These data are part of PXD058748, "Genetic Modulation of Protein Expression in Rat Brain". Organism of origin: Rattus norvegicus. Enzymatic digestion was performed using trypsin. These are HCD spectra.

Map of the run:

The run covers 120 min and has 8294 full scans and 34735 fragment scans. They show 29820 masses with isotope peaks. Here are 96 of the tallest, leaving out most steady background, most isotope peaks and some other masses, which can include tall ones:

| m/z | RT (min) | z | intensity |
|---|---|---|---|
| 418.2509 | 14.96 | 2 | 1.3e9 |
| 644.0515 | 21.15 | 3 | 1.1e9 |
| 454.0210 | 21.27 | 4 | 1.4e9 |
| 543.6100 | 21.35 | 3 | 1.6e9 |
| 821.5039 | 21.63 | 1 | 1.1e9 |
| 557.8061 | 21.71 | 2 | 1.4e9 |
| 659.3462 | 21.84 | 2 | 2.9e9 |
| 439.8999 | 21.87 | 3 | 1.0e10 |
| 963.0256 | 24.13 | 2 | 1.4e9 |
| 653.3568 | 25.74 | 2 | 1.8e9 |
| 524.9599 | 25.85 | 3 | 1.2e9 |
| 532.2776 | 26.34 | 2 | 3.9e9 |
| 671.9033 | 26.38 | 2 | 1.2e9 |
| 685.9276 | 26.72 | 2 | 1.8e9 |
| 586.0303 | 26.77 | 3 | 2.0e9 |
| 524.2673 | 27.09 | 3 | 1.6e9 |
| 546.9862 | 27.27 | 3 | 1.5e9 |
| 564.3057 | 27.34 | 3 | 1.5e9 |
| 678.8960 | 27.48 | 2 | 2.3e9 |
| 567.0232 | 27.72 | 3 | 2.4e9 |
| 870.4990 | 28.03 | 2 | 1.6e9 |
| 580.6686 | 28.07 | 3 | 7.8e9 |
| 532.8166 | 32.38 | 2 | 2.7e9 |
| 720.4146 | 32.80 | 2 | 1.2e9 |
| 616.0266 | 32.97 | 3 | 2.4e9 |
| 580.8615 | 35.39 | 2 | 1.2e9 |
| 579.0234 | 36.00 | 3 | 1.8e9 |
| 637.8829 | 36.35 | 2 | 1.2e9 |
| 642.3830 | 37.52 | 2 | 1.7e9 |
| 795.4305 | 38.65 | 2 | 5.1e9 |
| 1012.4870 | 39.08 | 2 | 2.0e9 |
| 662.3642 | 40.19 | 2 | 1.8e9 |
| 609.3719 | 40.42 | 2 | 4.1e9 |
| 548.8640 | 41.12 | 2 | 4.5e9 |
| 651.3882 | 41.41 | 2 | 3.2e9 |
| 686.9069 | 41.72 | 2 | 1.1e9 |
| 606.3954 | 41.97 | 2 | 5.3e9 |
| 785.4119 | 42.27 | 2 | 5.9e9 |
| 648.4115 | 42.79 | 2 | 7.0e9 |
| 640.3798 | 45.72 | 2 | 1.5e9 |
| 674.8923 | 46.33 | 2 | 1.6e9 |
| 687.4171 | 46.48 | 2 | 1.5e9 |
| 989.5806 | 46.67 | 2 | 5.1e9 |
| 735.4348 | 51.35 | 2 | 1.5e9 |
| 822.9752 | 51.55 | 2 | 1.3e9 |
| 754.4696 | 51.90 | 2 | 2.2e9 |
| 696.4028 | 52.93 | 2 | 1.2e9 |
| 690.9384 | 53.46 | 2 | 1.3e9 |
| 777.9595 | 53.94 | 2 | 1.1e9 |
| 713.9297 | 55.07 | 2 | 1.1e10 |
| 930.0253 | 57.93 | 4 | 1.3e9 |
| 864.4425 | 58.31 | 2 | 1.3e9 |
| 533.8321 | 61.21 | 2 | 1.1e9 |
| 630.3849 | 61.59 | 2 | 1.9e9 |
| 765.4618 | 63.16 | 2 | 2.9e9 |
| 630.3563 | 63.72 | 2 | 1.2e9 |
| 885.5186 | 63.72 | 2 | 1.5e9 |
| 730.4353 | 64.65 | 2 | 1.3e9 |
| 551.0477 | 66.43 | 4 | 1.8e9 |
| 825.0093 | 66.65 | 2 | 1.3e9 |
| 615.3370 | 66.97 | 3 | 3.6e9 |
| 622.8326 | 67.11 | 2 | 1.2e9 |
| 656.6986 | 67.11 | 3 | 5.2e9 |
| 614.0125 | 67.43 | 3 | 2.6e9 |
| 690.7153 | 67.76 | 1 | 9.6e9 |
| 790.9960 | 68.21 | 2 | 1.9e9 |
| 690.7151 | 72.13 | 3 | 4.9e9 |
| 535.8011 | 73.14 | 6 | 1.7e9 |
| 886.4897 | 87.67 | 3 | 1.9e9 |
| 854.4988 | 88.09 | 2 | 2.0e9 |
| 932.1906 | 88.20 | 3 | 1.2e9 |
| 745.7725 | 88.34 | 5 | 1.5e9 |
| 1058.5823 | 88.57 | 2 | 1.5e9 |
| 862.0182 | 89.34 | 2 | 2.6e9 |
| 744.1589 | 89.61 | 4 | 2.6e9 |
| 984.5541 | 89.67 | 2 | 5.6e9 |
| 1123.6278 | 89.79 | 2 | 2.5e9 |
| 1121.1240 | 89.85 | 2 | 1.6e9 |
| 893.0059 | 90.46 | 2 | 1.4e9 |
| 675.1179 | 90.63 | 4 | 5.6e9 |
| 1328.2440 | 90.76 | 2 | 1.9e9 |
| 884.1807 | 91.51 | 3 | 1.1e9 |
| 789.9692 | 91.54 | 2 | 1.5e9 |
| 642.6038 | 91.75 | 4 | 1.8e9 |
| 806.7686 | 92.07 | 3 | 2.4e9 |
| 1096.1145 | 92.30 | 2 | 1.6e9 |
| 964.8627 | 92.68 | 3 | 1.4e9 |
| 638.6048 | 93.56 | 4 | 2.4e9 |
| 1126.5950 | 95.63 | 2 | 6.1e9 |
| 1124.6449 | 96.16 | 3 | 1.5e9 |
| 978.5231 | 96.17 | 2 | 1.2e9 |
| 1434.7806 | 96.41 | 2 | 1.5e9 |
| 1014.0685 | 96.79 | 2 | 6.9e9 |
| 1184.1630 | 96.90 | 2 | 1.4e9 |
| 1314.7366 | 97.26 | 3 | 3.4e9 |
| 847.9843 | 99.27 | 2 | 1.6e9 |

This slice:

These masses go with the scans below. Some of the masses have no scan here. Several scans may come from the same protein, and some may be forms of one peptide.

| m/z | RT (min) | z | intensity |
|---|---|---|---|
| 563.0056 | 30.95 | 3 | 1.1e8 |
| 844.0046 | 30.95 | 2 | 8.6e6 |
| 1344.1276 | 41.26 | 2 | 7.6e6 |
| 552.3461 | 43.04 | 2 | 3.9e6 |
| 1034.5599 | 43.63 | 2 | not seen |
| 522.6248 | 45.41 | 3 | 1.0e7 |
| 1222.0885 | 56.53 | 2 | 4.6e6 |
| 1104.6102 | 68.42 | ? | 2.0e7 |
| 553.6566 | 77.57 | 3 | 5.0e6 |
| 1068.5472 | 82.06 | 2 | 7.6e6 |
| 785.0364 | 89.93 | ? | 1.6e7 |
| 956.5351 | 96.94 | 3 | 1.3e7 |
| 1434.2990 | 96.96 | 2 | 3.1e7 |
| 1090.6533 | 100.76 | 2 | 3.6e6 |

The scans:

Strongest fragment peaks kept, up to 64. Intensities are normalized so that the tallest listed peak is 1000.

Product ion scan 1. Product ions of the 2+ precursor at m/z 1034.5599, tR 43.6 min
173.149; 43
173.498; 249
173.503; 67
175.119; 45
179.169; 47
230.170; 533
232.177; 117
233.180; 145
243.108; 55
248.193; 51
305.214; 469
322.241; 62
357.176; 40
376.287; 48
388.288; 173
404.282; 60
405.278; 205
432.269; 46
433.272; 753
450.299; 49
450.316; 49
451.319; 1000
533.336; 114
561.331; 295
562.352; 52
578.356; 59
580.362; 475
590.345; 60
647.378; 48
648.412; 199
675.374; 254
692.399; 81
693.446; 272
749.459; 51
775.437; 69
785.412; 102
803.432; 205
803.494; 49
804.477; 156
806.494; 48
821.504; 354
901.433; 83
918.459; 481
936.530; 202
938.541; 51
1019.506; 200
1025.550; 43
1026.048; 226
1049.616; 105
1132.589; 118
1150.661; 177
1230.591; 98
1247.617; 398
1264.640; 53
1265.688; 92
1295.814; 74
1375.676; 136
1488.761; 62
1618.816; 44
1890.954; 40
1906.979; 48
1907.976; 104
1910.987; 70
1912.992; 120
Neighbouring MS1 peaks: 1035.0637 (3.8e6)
Fragment assignments:
243.108 → internal QN
305.214 → whole tag
357.176 → internal LDQ
405.278 → a1
433.272 → b1
451.319 → y1
533.336 → a2
561.331 → b2
562.352 → y2-H2O
580.362 → y2
647.378 → a3
675.374 → b3
693.446 → y3
775.437 → a4
803.432 → b4
803.494 → y4-H2O
804.477 → y4-NH3
821.504 → y4
901.433 → b5-NH3
918.459 → b5
936.530 → y5
1019.506 → b6
1025.550 → parent-H2O++
1026.048 → parent-NH3++
1049.616 → y6
1132.589 → b7
1150.661 → y7
1230.591 → b8-NH3
1247.617 → b8
1265.688 → y8
1375.676 → b9
1488.761 → b10
1618.816 → y11-NH3
Best candidate: [TMTpro]-QQNQDTLDQLEK[TMTpro]
P(correct): 99%
Source protein: Golgin subfamily A member 2 (Golga2, Q62839)

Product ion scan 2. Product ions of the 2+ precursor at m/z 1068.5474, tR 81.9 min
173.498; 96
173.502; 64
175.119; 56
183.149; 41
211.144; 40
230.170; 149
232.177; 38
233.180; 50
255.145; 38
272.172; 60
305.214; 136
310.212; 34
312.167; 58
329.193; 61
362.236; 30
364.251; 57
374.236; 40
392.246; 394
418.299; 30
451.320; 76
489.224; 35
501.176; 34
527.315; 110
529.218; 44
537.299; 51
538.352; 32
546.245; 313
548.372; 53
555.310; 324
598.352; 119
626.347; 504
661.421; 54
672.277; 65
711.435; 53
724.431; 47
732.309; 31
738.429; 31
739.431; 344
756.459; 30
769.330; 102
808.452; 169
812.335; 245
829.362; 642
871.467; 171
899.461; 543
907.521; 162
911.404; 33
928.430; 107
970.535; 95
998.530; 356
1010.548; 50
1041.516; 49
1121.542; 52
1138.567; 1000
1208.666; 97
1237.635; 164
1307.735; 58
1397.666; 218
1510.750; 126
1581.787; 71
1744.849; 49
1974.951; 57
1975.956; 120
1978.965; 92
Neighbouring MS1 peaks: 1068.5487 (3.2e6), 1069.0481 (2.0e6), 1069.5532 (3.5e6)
Fragment assignments:
175.119 → y1
183.149 → internal PL-CO
211.144 → internal PL
255.145 → y2-NH3
272.172 → y2
305.214 → whole tag
310.212 → internal VPL
312.167 → y3-NH3
329.193 → y3
364.251 → a1
392.246 → b1
489.224 → y4
501.176 → internal PGEGC[Carbamidomethyl]
527.315 → a2
529.218 → y5-NH3
537.299 → b2-H2O
546.245 → y5
555.310 → b2
598.352 → a3
626.347 → b3
711.435 → a4
732.309 → y7
739.431 → b4
812.335 → y8-NH3
829.362 → y8
871.467 → a5
899.461 → b5
911.404 → y9-NH3
928.430 → y9
970.535 → a6
998.530 → b6
1041.516 → y10
1121.542 → y11-NH3
1138.567 → y11
1208.666 → b8
1237.635 → y12
1307.735 → b9
1397.666 → y13
1510.750 → y14
1581.787 → y15
1744.849 → y16
Best candidate: [TMTpro]-SYALC[Carbamidomethyl]VPLVPGEGC[Carbamidomethyl]GPR
P(correct): 99%
Source protein: UMP-CMP kinase 2, mitochondrial (Cmpk2, D3ZC63)

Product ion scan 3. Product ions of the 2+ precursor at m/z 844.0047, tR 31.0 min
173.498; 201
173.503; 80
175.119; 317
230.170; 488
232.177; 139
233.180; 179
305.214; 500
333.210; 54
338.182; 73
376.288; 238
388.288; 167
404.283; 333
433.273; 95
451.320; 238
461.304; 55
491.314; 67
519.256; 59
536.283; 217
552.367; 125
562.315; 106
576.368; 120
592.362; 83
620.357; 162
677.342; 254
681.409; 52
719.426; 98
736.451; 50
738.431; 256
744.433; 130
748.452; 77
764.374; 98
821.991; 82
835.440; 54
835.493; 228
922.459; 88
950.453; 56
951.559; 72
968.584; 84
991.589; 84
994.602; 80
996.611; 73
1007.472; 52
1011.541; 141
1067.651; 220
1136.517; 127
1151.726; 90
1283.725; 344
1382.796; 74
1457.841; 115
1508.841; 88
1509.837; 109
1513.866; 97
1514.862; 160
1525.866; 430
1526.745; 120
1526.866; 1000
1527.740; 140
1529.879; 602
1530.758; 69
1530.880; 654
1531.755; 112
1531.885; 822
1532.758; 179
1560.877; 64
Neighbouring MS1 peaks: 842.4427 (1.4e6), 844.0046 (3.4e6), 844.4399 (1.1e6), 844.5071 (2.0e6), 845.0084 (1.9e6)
Fragment assignments:
175.119 → y1
305.214 → whole tag
338.182 → y2
376.288 → a1
404.283 → b1
491.314 → b2
519.256 → y4-NH3
536.283 → y4
576.368 → b5++
592.362 → a3
620.357 → b3
719.426 → b4
748.452 → internal SEVK[TMTpro]
835.493 → parent-NH3++
951.559 → y5-NH3
968.584 → y5
1067.651 → y6
1151.726 → b5
1283.725 → y8
Best candidate: [TMTpro]-VSEVK[TMTpro]PTYR
P(correct): 99%
Source protein: Transcriptional activator protein Pur-alpha (Fragments) (Pura, P86252)

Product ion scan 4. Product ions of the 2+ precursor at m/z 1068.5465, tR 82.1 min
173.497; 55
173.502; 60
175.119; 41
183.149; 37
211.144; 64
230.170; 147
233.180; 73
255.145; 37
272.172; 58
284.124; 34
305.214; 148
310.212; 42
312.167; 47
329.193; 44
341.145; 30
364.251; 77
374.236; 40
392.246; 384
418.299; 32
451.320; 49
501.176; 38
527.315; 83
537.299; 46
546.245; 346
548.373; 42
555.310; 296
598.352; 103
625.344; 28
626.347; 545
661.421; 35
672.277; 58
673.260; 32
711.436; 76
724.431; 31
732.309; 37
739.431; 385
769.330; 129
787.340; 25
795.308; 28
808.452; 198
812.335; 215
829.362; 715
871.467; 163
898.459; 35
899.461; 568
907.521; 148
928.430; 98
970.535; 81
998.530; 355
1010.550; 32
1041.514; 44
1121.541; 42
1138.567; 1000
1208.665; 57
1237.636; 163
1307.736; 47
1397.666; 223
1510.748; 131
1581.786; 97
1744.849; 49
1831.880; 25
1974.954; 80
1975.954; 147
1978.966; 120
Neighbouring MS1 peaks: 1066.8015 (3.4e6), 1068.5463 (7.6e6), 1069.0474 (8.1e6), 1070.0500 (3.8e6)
The same precursor as scan 2 and at about the same time. Shared peaks include scan 2's y9, y10, y11, y12, y13, y14, y15 and y16.
Fragment assignments:
175.119 → y1
183.149 → internal PL-CO
211.144 → internal PL
255.145 → y2-NH3
272.172 → y2
284.124 → internal PGE
305.214 → whole tag
310.212 → internal VPL
312.167 → y3-NH3
329.193 → y3
341.145 → internal PGEG
364.251 → a1
392.246 → b1
501.176 → internal PGEGC[Carbamidomethyl]
527.315 → a2
537.299 → b2-H2O
546.245 → y5
555.310 → b2
598.352 → a3
626.347 → b3
711.436 → a4
732.309 → y7
739.431 → b4
812.335 → y8-NH3
829.362 → y8
871.467 → a5
899.461 → b5
928.430 → y9
970.535 → a6
998.530 → b6
1041.514 → y10
1121.541 → y11-NH3
1138.567 → y11
1208.665 → b8
1237.636 → y12
1307.736 → b9
1397.666 → y13
1510.748 → y14
1581.786 → y15
1744.849 → y16
Best candidate: [TMTpro]-SYALC[Carbamidomethyl]VPLVPGEGC[Carbamidomethyl]GPR
P(correct): 99%
Source protein: UMP-CMP kinase 2, mitochondrial (Cmpk2, D3ZC63)

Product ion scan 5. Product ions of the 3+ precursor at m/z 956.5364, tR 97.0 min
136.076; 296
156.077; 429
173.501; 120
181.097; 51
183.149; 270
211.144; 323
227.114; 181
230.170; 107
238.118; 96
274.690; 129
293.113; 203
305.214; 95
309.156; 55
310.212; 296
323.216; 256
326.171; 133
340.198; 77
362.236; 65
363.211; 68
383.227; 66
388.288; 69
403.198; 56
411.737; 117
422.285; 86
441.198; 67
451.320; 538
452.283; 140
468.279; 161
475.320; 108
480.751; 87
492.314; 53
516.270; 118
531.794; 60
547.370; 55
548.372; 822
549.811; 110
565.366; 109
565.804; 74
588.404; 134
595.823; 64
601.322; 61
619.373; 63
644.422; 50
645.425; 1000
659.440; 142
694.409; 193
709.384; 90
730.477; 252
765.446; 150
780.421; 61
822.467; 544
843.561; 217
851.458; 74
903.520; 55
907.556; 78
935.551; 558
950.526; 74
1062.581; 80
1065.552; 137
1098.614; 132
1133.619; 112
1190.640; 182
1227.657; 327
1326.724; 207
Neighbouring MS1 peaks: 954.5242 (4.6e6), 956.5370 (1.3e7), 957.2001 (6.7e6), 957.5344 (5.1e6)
Fragment assignments:
136.076 → imm. Y
183.149 → internal PI-CO
211.144 → internal PI
274.690 → y2++
293.113 → internal YE
305.214 → whole tag
309.156 → internal NPP
310.212 → internal VPI
323.216 → y3++
326.171 → internal EVP
451.320 → y1
452.283 → b1
548.372 → y2
565.366 → b2
645.425 → y3
694.409 → b3
765.446 → b4
822.467 → b5
903.520 → y6
907.556 → a6
935.551 → b6
1098.614 → b7
1227.657 → b8
1326.724 → b9
Best candidate: [TMTpro]-FLEAGIYEVPIVITDSGNPPK[TMTpro]
P(correct): 99%
Source protein: Cadherin-2 (Cdh2, Q9Z1Y3)

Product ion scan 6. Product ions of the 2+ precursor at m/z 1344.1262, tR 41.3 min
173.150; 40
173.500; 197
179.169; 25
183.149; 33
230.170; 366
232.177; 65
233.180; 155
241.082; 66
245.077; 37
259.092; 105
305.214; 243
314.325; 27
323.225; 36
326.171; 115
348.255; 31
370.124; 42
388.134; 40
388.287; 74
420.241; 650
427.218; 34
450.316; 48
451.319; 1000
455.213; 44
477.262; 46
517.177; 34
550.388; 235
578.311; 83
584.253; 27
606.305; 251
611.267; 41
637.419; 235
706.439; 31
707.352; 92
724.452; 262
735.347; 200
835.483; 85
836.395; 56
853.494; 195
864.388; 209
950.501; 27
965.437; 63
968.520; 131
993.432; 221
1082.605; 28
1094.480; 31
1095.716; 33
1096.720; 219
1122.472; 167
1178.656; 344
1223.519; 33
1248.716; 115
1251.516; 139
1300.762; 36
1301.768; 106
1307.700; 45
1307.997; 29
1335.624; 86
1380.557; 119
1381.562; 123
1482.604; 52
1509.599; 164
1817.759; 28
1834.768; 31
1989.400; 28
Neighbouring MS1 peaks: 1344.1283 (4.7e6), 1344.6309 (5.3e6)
Fragment assignments:
241.082 → internal EE-H2O
245.077 → internal DE
259.092 → internal EE
305.214 → whole tag
326.171 → internal PLD
370.124 → internal EEE-H2O
388.134 → internal EEE
420.241 → b1
451.319 → y1
455.213 → internal EPLD
477.262 → b2
517.177 → internal EEEE
550.388 → y2
578.311 → a3
606.305 → b3
637.419 → y3
706.439 → y4-H2O
707.352 → a4
724.452 → y4
735.347 → b4
835.483 → y5-H2O
836.395 → a5
853.494 → y5
864.388 → b5
950.501 → y6-H2O
965.437 → a6
968.520 → y6
993.432 → b6
1094.480 → a7
1122.472 → b7
1178.656 → y8
1223.519 → a8
1251.516 → b8
1307.700 → y9
1335.624 → parent-NH3++
1380.557 → b9
1381.562 → b9 M+1
1509.599 → b10
1834.768 → b13
Best candidate: [TMTpro]-DGEEEEEEEEPLDESSVK[TMTpro]
P(correct): 99%
Source protein: Beta-catenin-like protein 1 (Ctnnbl1, Q4V8K2)

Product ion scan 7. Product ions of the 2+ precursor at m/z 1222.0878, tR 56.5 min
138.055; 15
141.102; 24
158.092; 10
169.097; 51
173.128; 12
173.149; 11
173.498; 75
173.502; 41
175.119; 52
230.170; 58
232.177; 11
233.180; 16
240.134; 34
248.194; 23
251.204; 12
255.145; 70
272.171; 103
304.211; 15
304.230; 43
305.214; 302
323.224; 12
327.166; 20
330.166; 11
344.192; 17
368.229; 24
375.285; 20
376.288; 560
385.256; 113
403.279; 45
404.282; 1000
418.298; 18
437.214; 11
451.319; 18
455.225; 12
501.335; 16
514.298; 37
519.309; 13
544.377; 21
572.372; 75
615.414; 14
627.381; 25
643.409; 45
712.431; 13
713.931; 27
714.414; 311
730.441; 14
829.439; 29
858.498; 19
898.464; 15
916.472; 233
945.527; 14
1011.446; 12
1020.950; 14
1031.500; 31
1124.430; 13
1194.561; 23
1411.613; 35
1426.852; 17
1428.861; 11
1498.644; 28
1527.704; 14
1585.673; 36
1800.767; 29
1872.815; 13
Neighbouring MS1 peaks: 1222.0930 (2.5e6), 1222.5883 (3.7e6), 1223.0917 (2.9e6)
Fragment assignments:
141.102 → internal PA-CO
158.092 → y1-NH3
169.097 → internal PA
175.119 → y1
240.134 → internal PAA
255.145 → y2-NH3
272.171 → y2
305.214 → whole tag
327.166 → internal PAAS
330.166 → internal SLE
368.229 → y3-NH3
376.288 → a1
385.256 → y3
404.282 → b1
455.225 → internal PAASQ
501.335 → b2
514.298 → y4
544.377 → a3
572.372 → b3
615.414 → a4
627.381 → y5
643.409 → b4
712.431 → b5-H2O
714.414 → y6
730.441 → b5
829.439 → y7
858.498 → b6
898.464 → y8-H2O
916.472 → y8
945.527 → b7
1011.446 → y19-H2O++
1031.500 → y9
1194.561 → y10
1411.613 → y12
1498.644 → y13
1527.704 → b12
1585.673 → y14
1800.767 → y16
Best candidate: [TMTpro]-VPAASQSSGC[Carbamidomethyl]YDSDSLELPR
P(correct): 99%
Source protein: F-box protein 41 (Fbxo41, A0A0G2K9A9)

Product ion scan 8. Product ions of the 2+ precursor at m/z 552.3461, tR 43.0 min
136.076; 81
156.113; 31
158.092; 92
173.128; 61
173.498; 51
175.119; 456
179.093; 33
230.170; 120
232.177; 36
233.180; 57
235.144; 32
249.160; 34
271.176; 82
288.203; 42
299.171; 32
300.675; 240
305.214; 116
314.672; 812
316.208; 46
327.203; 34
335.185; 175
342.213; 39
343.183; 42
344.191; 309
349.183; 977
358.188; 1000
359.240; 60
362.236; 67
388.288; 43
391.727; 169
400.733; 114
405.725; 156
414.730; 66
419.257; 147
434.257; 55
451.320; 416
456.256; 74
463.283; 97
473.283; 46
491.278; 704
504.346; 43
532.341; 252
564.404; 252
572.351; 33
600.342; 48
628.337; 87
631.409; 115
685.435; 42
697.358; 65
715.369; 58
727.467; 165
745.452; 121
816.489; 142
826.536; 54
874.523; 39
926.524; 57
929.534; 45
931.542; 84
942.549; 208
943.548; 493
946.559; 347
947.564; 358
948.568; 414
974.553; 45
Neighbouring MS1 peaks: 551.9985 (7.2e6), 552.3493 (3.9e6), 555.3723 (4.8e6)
Fragment assignments:
158.092 → y1-NH3
175.119 → y1
271.176 → y2-NH3
288.203 → y2
305.214 → whole tag
342.213 → y3-NH3
359.240 → y3
419.257 → b1
456.256 → y4-NH3
473.283 → y4
504.346 → a2
532.341 → b2
572.351 → y5
631.409 → b3
685.435 → y6
745.452 → b4
816.489 → b5
Best candidate: [TMTpro]-NLVNALR
P(correct): 99%
Source protein: Connector enhancer of kinase suppressor of ras 2 (Cnksr2, Q9Z1T4)

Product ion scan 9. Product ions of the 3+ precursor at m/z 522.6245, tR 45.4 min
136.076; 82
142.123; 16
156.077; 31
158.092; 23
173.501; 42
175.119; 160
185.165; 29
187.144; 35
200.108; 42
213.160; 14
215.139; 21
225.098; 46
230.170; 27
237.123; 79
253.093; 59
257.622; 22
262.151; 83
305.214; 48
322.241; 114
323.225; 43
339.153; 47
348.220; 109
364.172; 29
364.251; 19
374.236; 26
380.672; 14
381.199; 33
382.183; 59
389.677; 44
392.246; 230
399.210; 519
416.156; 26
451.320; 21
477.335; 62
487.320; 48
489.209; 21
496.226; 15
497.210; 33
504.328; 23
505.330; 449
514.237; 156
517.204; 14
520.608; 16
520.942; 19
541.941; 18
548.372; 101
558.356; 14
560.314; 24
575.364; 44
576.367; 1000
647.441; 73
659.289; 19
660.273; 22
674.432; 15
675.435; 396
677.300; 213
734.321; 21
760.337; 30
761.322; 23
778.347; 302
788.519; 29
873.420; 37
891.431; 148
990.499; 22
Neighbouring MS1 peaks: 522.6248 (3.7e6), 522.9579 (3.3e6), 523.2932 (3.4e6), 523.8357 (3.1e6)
Fragment assignments:
136.076 → imm. Y
158.092 → y1-NH3
175.119 → y1
185.165 → internal VL-CO
187.144 → internal LT-CO
200.108 → y3++
213.160 → internal VL
215.139 → internal LT
225.098 → internal HS
253.093 → internal DH
257.622 → y4++
262.151 → y2
305.214 → whole tag
339.153 → y5++
364.251 → a1
380.672 → y6-H2O++
381.199 → y3-H2O
382.183 → y3-NH3
389.677 → y6++
392.246 → b1
399.210 → y3
416.156 → internal YDH
477.335 → a2
487.320 → b2-H2O
496.226 → y4-H2O
497.210 → y4-NH3
505.330 → b2
514.237 → y4
517.204 → internal TYDH
548.372 → a3
558.356 → b3-H2O
576.367 → b3
647.441 → a4
659.289 → y5-H2O
660.273 → y5-NH3
675.435 → b4
677.300 → y5
760.337 → y6-H2O
761.322 → y6-NH3
778.347 → y6
788.519 → b5
873.420 → y7-H2O
891.431 → y7
990.499 → y8
Best candidate: [TMTpro]-SLAVLTYDHSR
P(correct): 99%
Source protein: Receptor-type tyrosine-protein phosphatase N2 (Ptprn2, Q63475)

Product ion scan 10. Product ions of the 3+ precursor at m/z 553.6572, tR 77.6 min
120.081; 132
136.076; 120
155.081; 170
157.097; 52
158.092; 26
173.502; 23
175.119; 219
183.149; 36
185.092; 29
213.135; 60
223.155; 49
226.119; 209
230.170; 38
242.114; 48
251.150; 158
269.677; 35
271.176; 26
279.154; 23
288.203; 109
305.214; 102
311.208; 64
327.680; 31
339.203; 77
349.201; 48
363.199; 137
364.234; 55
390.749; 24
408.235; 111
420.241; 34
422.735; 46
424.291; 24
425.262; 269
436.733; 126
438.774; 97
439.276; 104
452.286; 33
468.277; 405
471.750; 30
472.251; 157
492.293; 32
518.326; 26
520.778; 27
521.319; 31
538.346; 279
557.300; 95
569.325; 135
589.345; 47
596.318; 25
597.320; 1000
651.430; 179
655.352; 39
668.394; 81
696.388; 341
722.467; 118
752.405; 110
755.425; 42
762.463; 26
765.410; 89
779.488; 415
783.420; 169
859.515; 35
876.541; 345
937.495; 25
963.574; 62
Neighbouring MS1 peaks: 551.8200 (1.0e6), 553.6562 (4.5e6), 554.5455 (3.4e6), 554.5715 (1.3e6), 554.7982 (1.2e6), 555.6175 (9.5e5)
Fragment assignments:
136.076 → imm. Y
155.081 → internal PG
157.097 → internal SP-CO
158.092 → y1-NH3
175.119 → y1
185.092 → internal SP
213.135 → y3++
223.155 → internal LH-CO
226.119 → internal PGA
242.114 → internal SPG
251.150 → internal LH
269.677 → y4++
271.176 → y2-NH3
288.203 → y2
305.214 → whole tag
339.203 → internal PGAL
364.234 → internal LLH
408.235 → y3-NH3
425.262 → y3
438.774 → y8++
439.276 → y8++ M+1
452.286 → internal PGALL
468.277 → b1
521.319 → y4-NH3
538.346 → y4
569.325 → a2
589.345 → internal PGALLH
597.320 → b2
651.430 → y5
668.394 → a3
696.388 → b3
722.467 → y6
755.425 → a4
762.463 → y7-NH3
765.410 → b4-H2O
779.488 → y7
783.420 → b4
859.515 → y8-NH3
876.541 → y8
937.495 → b6
963.574 → y9
Best candidate: [TMTpro]-YEVSPGALLHLR
P(correct): 99%
Source protein: Receptor-type tyrosine-protein phosphatase N2 (Ptprn2, Q63475)

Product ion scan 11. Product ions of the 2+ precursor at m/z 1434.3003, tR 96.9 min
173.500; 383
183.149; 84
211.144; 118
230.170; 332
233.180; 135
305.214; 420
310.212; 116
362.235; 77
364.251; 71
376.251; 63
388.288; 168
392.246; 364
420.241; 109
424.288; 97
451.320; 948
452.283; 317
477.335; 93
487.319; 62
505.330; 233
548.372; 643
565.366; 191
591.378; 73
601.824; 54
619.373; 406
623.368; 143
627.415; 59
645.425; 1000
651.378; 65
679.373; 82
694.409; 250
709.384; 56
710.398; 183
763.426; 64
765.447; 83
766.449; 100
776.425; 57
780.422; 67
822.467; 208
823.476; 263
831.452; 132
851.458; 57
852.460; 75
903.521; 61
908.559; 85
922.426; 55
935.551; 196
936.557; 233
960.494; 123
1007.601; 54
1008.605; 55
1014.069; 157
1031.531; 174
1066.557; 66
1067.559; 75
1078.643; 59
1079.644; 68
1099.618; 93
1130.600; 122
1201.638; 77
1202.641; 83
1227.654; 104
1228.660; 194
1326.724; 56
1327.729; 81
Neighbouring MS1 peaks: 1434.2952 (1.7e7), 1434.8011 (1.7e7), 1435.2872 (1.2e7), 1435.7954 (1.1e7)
Same neutral mass as scan 5, at another charge and at about the same time. Shared peaks include scan 5's b5, b6, b8, b9, y1, y2, y3 and y6.
Fragment assignments:
305.214 → whole tag
310.212 → internal VPI
424.288 → a1
451.320 → y1
452.283 → b1
548.372 → y2
565.366 → b2
627.415 → y3-H2O
645.425 → y3
694.409 → b3
765.447 → b4
822.467 → b5
903.521 → y6
935.551 → b6
1227.654 → b8
1326.724 → b9
1327.729 → b9 M+1
Best candidate: [TMTpro]-FLEAGIYEVPIVITDSGNPPK[TMTpro]
P(correct): 99%
Source protein: Cadherin-2 (Cdh2, Q9Z1Y3)
Probable co-eluting peptide: [TMTpro]-SINPDEAVAYGAAVQAAILSGDK[TMTpro] [z=2] - b2 505.330, b3 619.373, y3 623.368, y4 710.398, b5 831.452, b6 960.494, y7 1007.601, b7 1031.531, y8 1078.643, b8 1130.600, b9 1201.638

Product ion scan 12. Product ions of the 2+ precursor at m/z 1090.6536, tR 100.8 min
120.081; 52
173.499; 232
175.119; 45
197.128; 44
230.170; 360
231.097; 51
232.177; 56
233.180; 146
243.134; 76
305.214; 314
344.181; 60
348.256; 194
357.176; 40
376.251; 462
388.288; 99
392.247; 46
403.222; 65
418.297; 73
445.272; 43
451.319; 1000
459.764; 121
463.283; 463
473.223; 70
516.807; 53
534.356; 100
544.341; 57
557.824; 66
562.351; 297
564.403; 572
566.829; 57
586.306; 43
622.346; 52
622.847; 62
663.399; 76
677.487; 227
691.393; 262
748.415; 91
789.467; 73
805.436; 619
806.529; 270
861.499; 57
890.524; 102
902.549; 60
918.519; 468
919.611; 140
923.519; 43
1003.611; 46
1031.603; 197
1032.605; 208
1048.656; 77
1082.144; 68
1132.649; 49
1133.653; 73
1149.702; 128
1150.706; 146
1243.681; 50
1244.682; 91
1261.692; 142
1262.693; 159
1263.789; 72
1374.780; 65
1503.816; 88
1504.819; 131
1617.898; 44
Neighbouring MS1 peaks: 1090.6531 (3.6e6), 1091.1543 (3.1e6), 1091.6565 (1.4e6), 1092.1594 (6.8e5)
Fragment assignments:
231.097 → internal TE
243.134 → internal EI
305.214 → whole tag
344.181 → internal LTE
348.256 → a1
357.176 → internal ENL
376.251 → b1
445.272 → b2-H2O
451.319 → y1
463.283 → b2
473.223 → internal TEIE
534.356 → a3
544.341 → b3-H2O
562.351 → b3
564.403 → y2
663.399 → a4
677.487 → y3
691.393 → b4
805.436 → b5
806.529 → y4
890.524 → a6
918.519 → b6
919.611 → y5
1003.611 → a7
1031.603 → b7
1032.605 → b7 M+1
1048.656 → y6
1082.144 → parent-NH3++
1132.649 → b8
1149.702 → y7
1150.706 → y7 M+1
1243.681 → b9-H2O
1261.692 → b9
1262.693 → b9 M+1
1374.780 → b10
1503.816 → b11
1504.819 → b11 M+1
Best candidate: [TMTpro]-ASVENLLTEIEILK[TMTpro]
P(correct): 99%
Source protein: Serine/threonine-protein kinase ULK3 (Ulk3, D3ZHP7)

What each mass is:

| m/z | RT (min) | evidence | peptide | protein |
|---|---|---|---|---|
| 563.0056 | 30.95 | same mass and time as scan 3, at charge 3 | [TMTpro]-VSEVK[TMTpro]PTYR | Pura |
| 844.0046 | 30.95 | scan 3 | [TMTpro]-VSEVK[TMTpro]PTYR | Pura |
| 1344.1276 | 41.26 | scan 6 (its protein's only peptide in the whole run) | [TMTpro]-DGEEEEEEEEPLDESSVK[TMTpro] | Ctnnbl1 (rests on one peptide) |
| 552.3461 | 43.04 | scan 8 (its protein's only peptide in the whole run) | [TMTpro]-NLVNALR | Cnksr2 (rests on one peptide) |
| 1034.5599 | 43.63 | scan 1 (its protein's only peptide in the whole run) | [TMTpro]-QQNQDTLDQLEK[TMTpro] | Golga2 (rests on one peptide) |
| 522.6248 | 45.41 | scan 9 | [TMTpro]-SLAVLTYDHSR | Ptprn2 |
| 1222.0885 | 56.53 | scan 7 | [TMTpro]-VPAASQSSGC[Carbamidomethyl]YDSDSLELPR | Fbxo41 |
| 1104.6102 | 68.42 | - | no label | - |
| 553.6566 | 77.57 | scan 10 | [TMTpro]-YEVSPGALLHLR | Ptprn2 |
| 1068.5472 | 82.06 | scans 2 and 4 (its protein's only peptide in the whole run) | [TMTpro]-SYALC[Carbamidomethyl]VPLVPGEGC[Carbamidomethyl]GPR | Cmpk2 (rests on one peptide) |
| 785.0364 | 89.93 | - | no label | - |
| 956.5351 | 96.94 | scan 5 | [TMTpro]-FLEAGIYEVPIVITDSGNPPK[TMTpro] | Cdh2 |
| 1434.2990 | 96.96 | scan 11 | [TMTpro]-FLEAGIYEVPIVITDSGNPPK[TMTpro] | Cdh2 |
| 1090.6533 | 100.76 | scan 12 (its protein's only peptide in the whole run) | [TMTpro]-ASVENLLTEIEILK[TMTpro] | Ulk3 (rests on one peptide) |

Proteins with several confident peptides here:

- Scans 9 and 10: 2 peptides of Receptor-type tyrosine-protein phosphatase N2 (Ptprn2, Q63475). These scans cover residues 71-82 and 765-775 of its 1004 residues.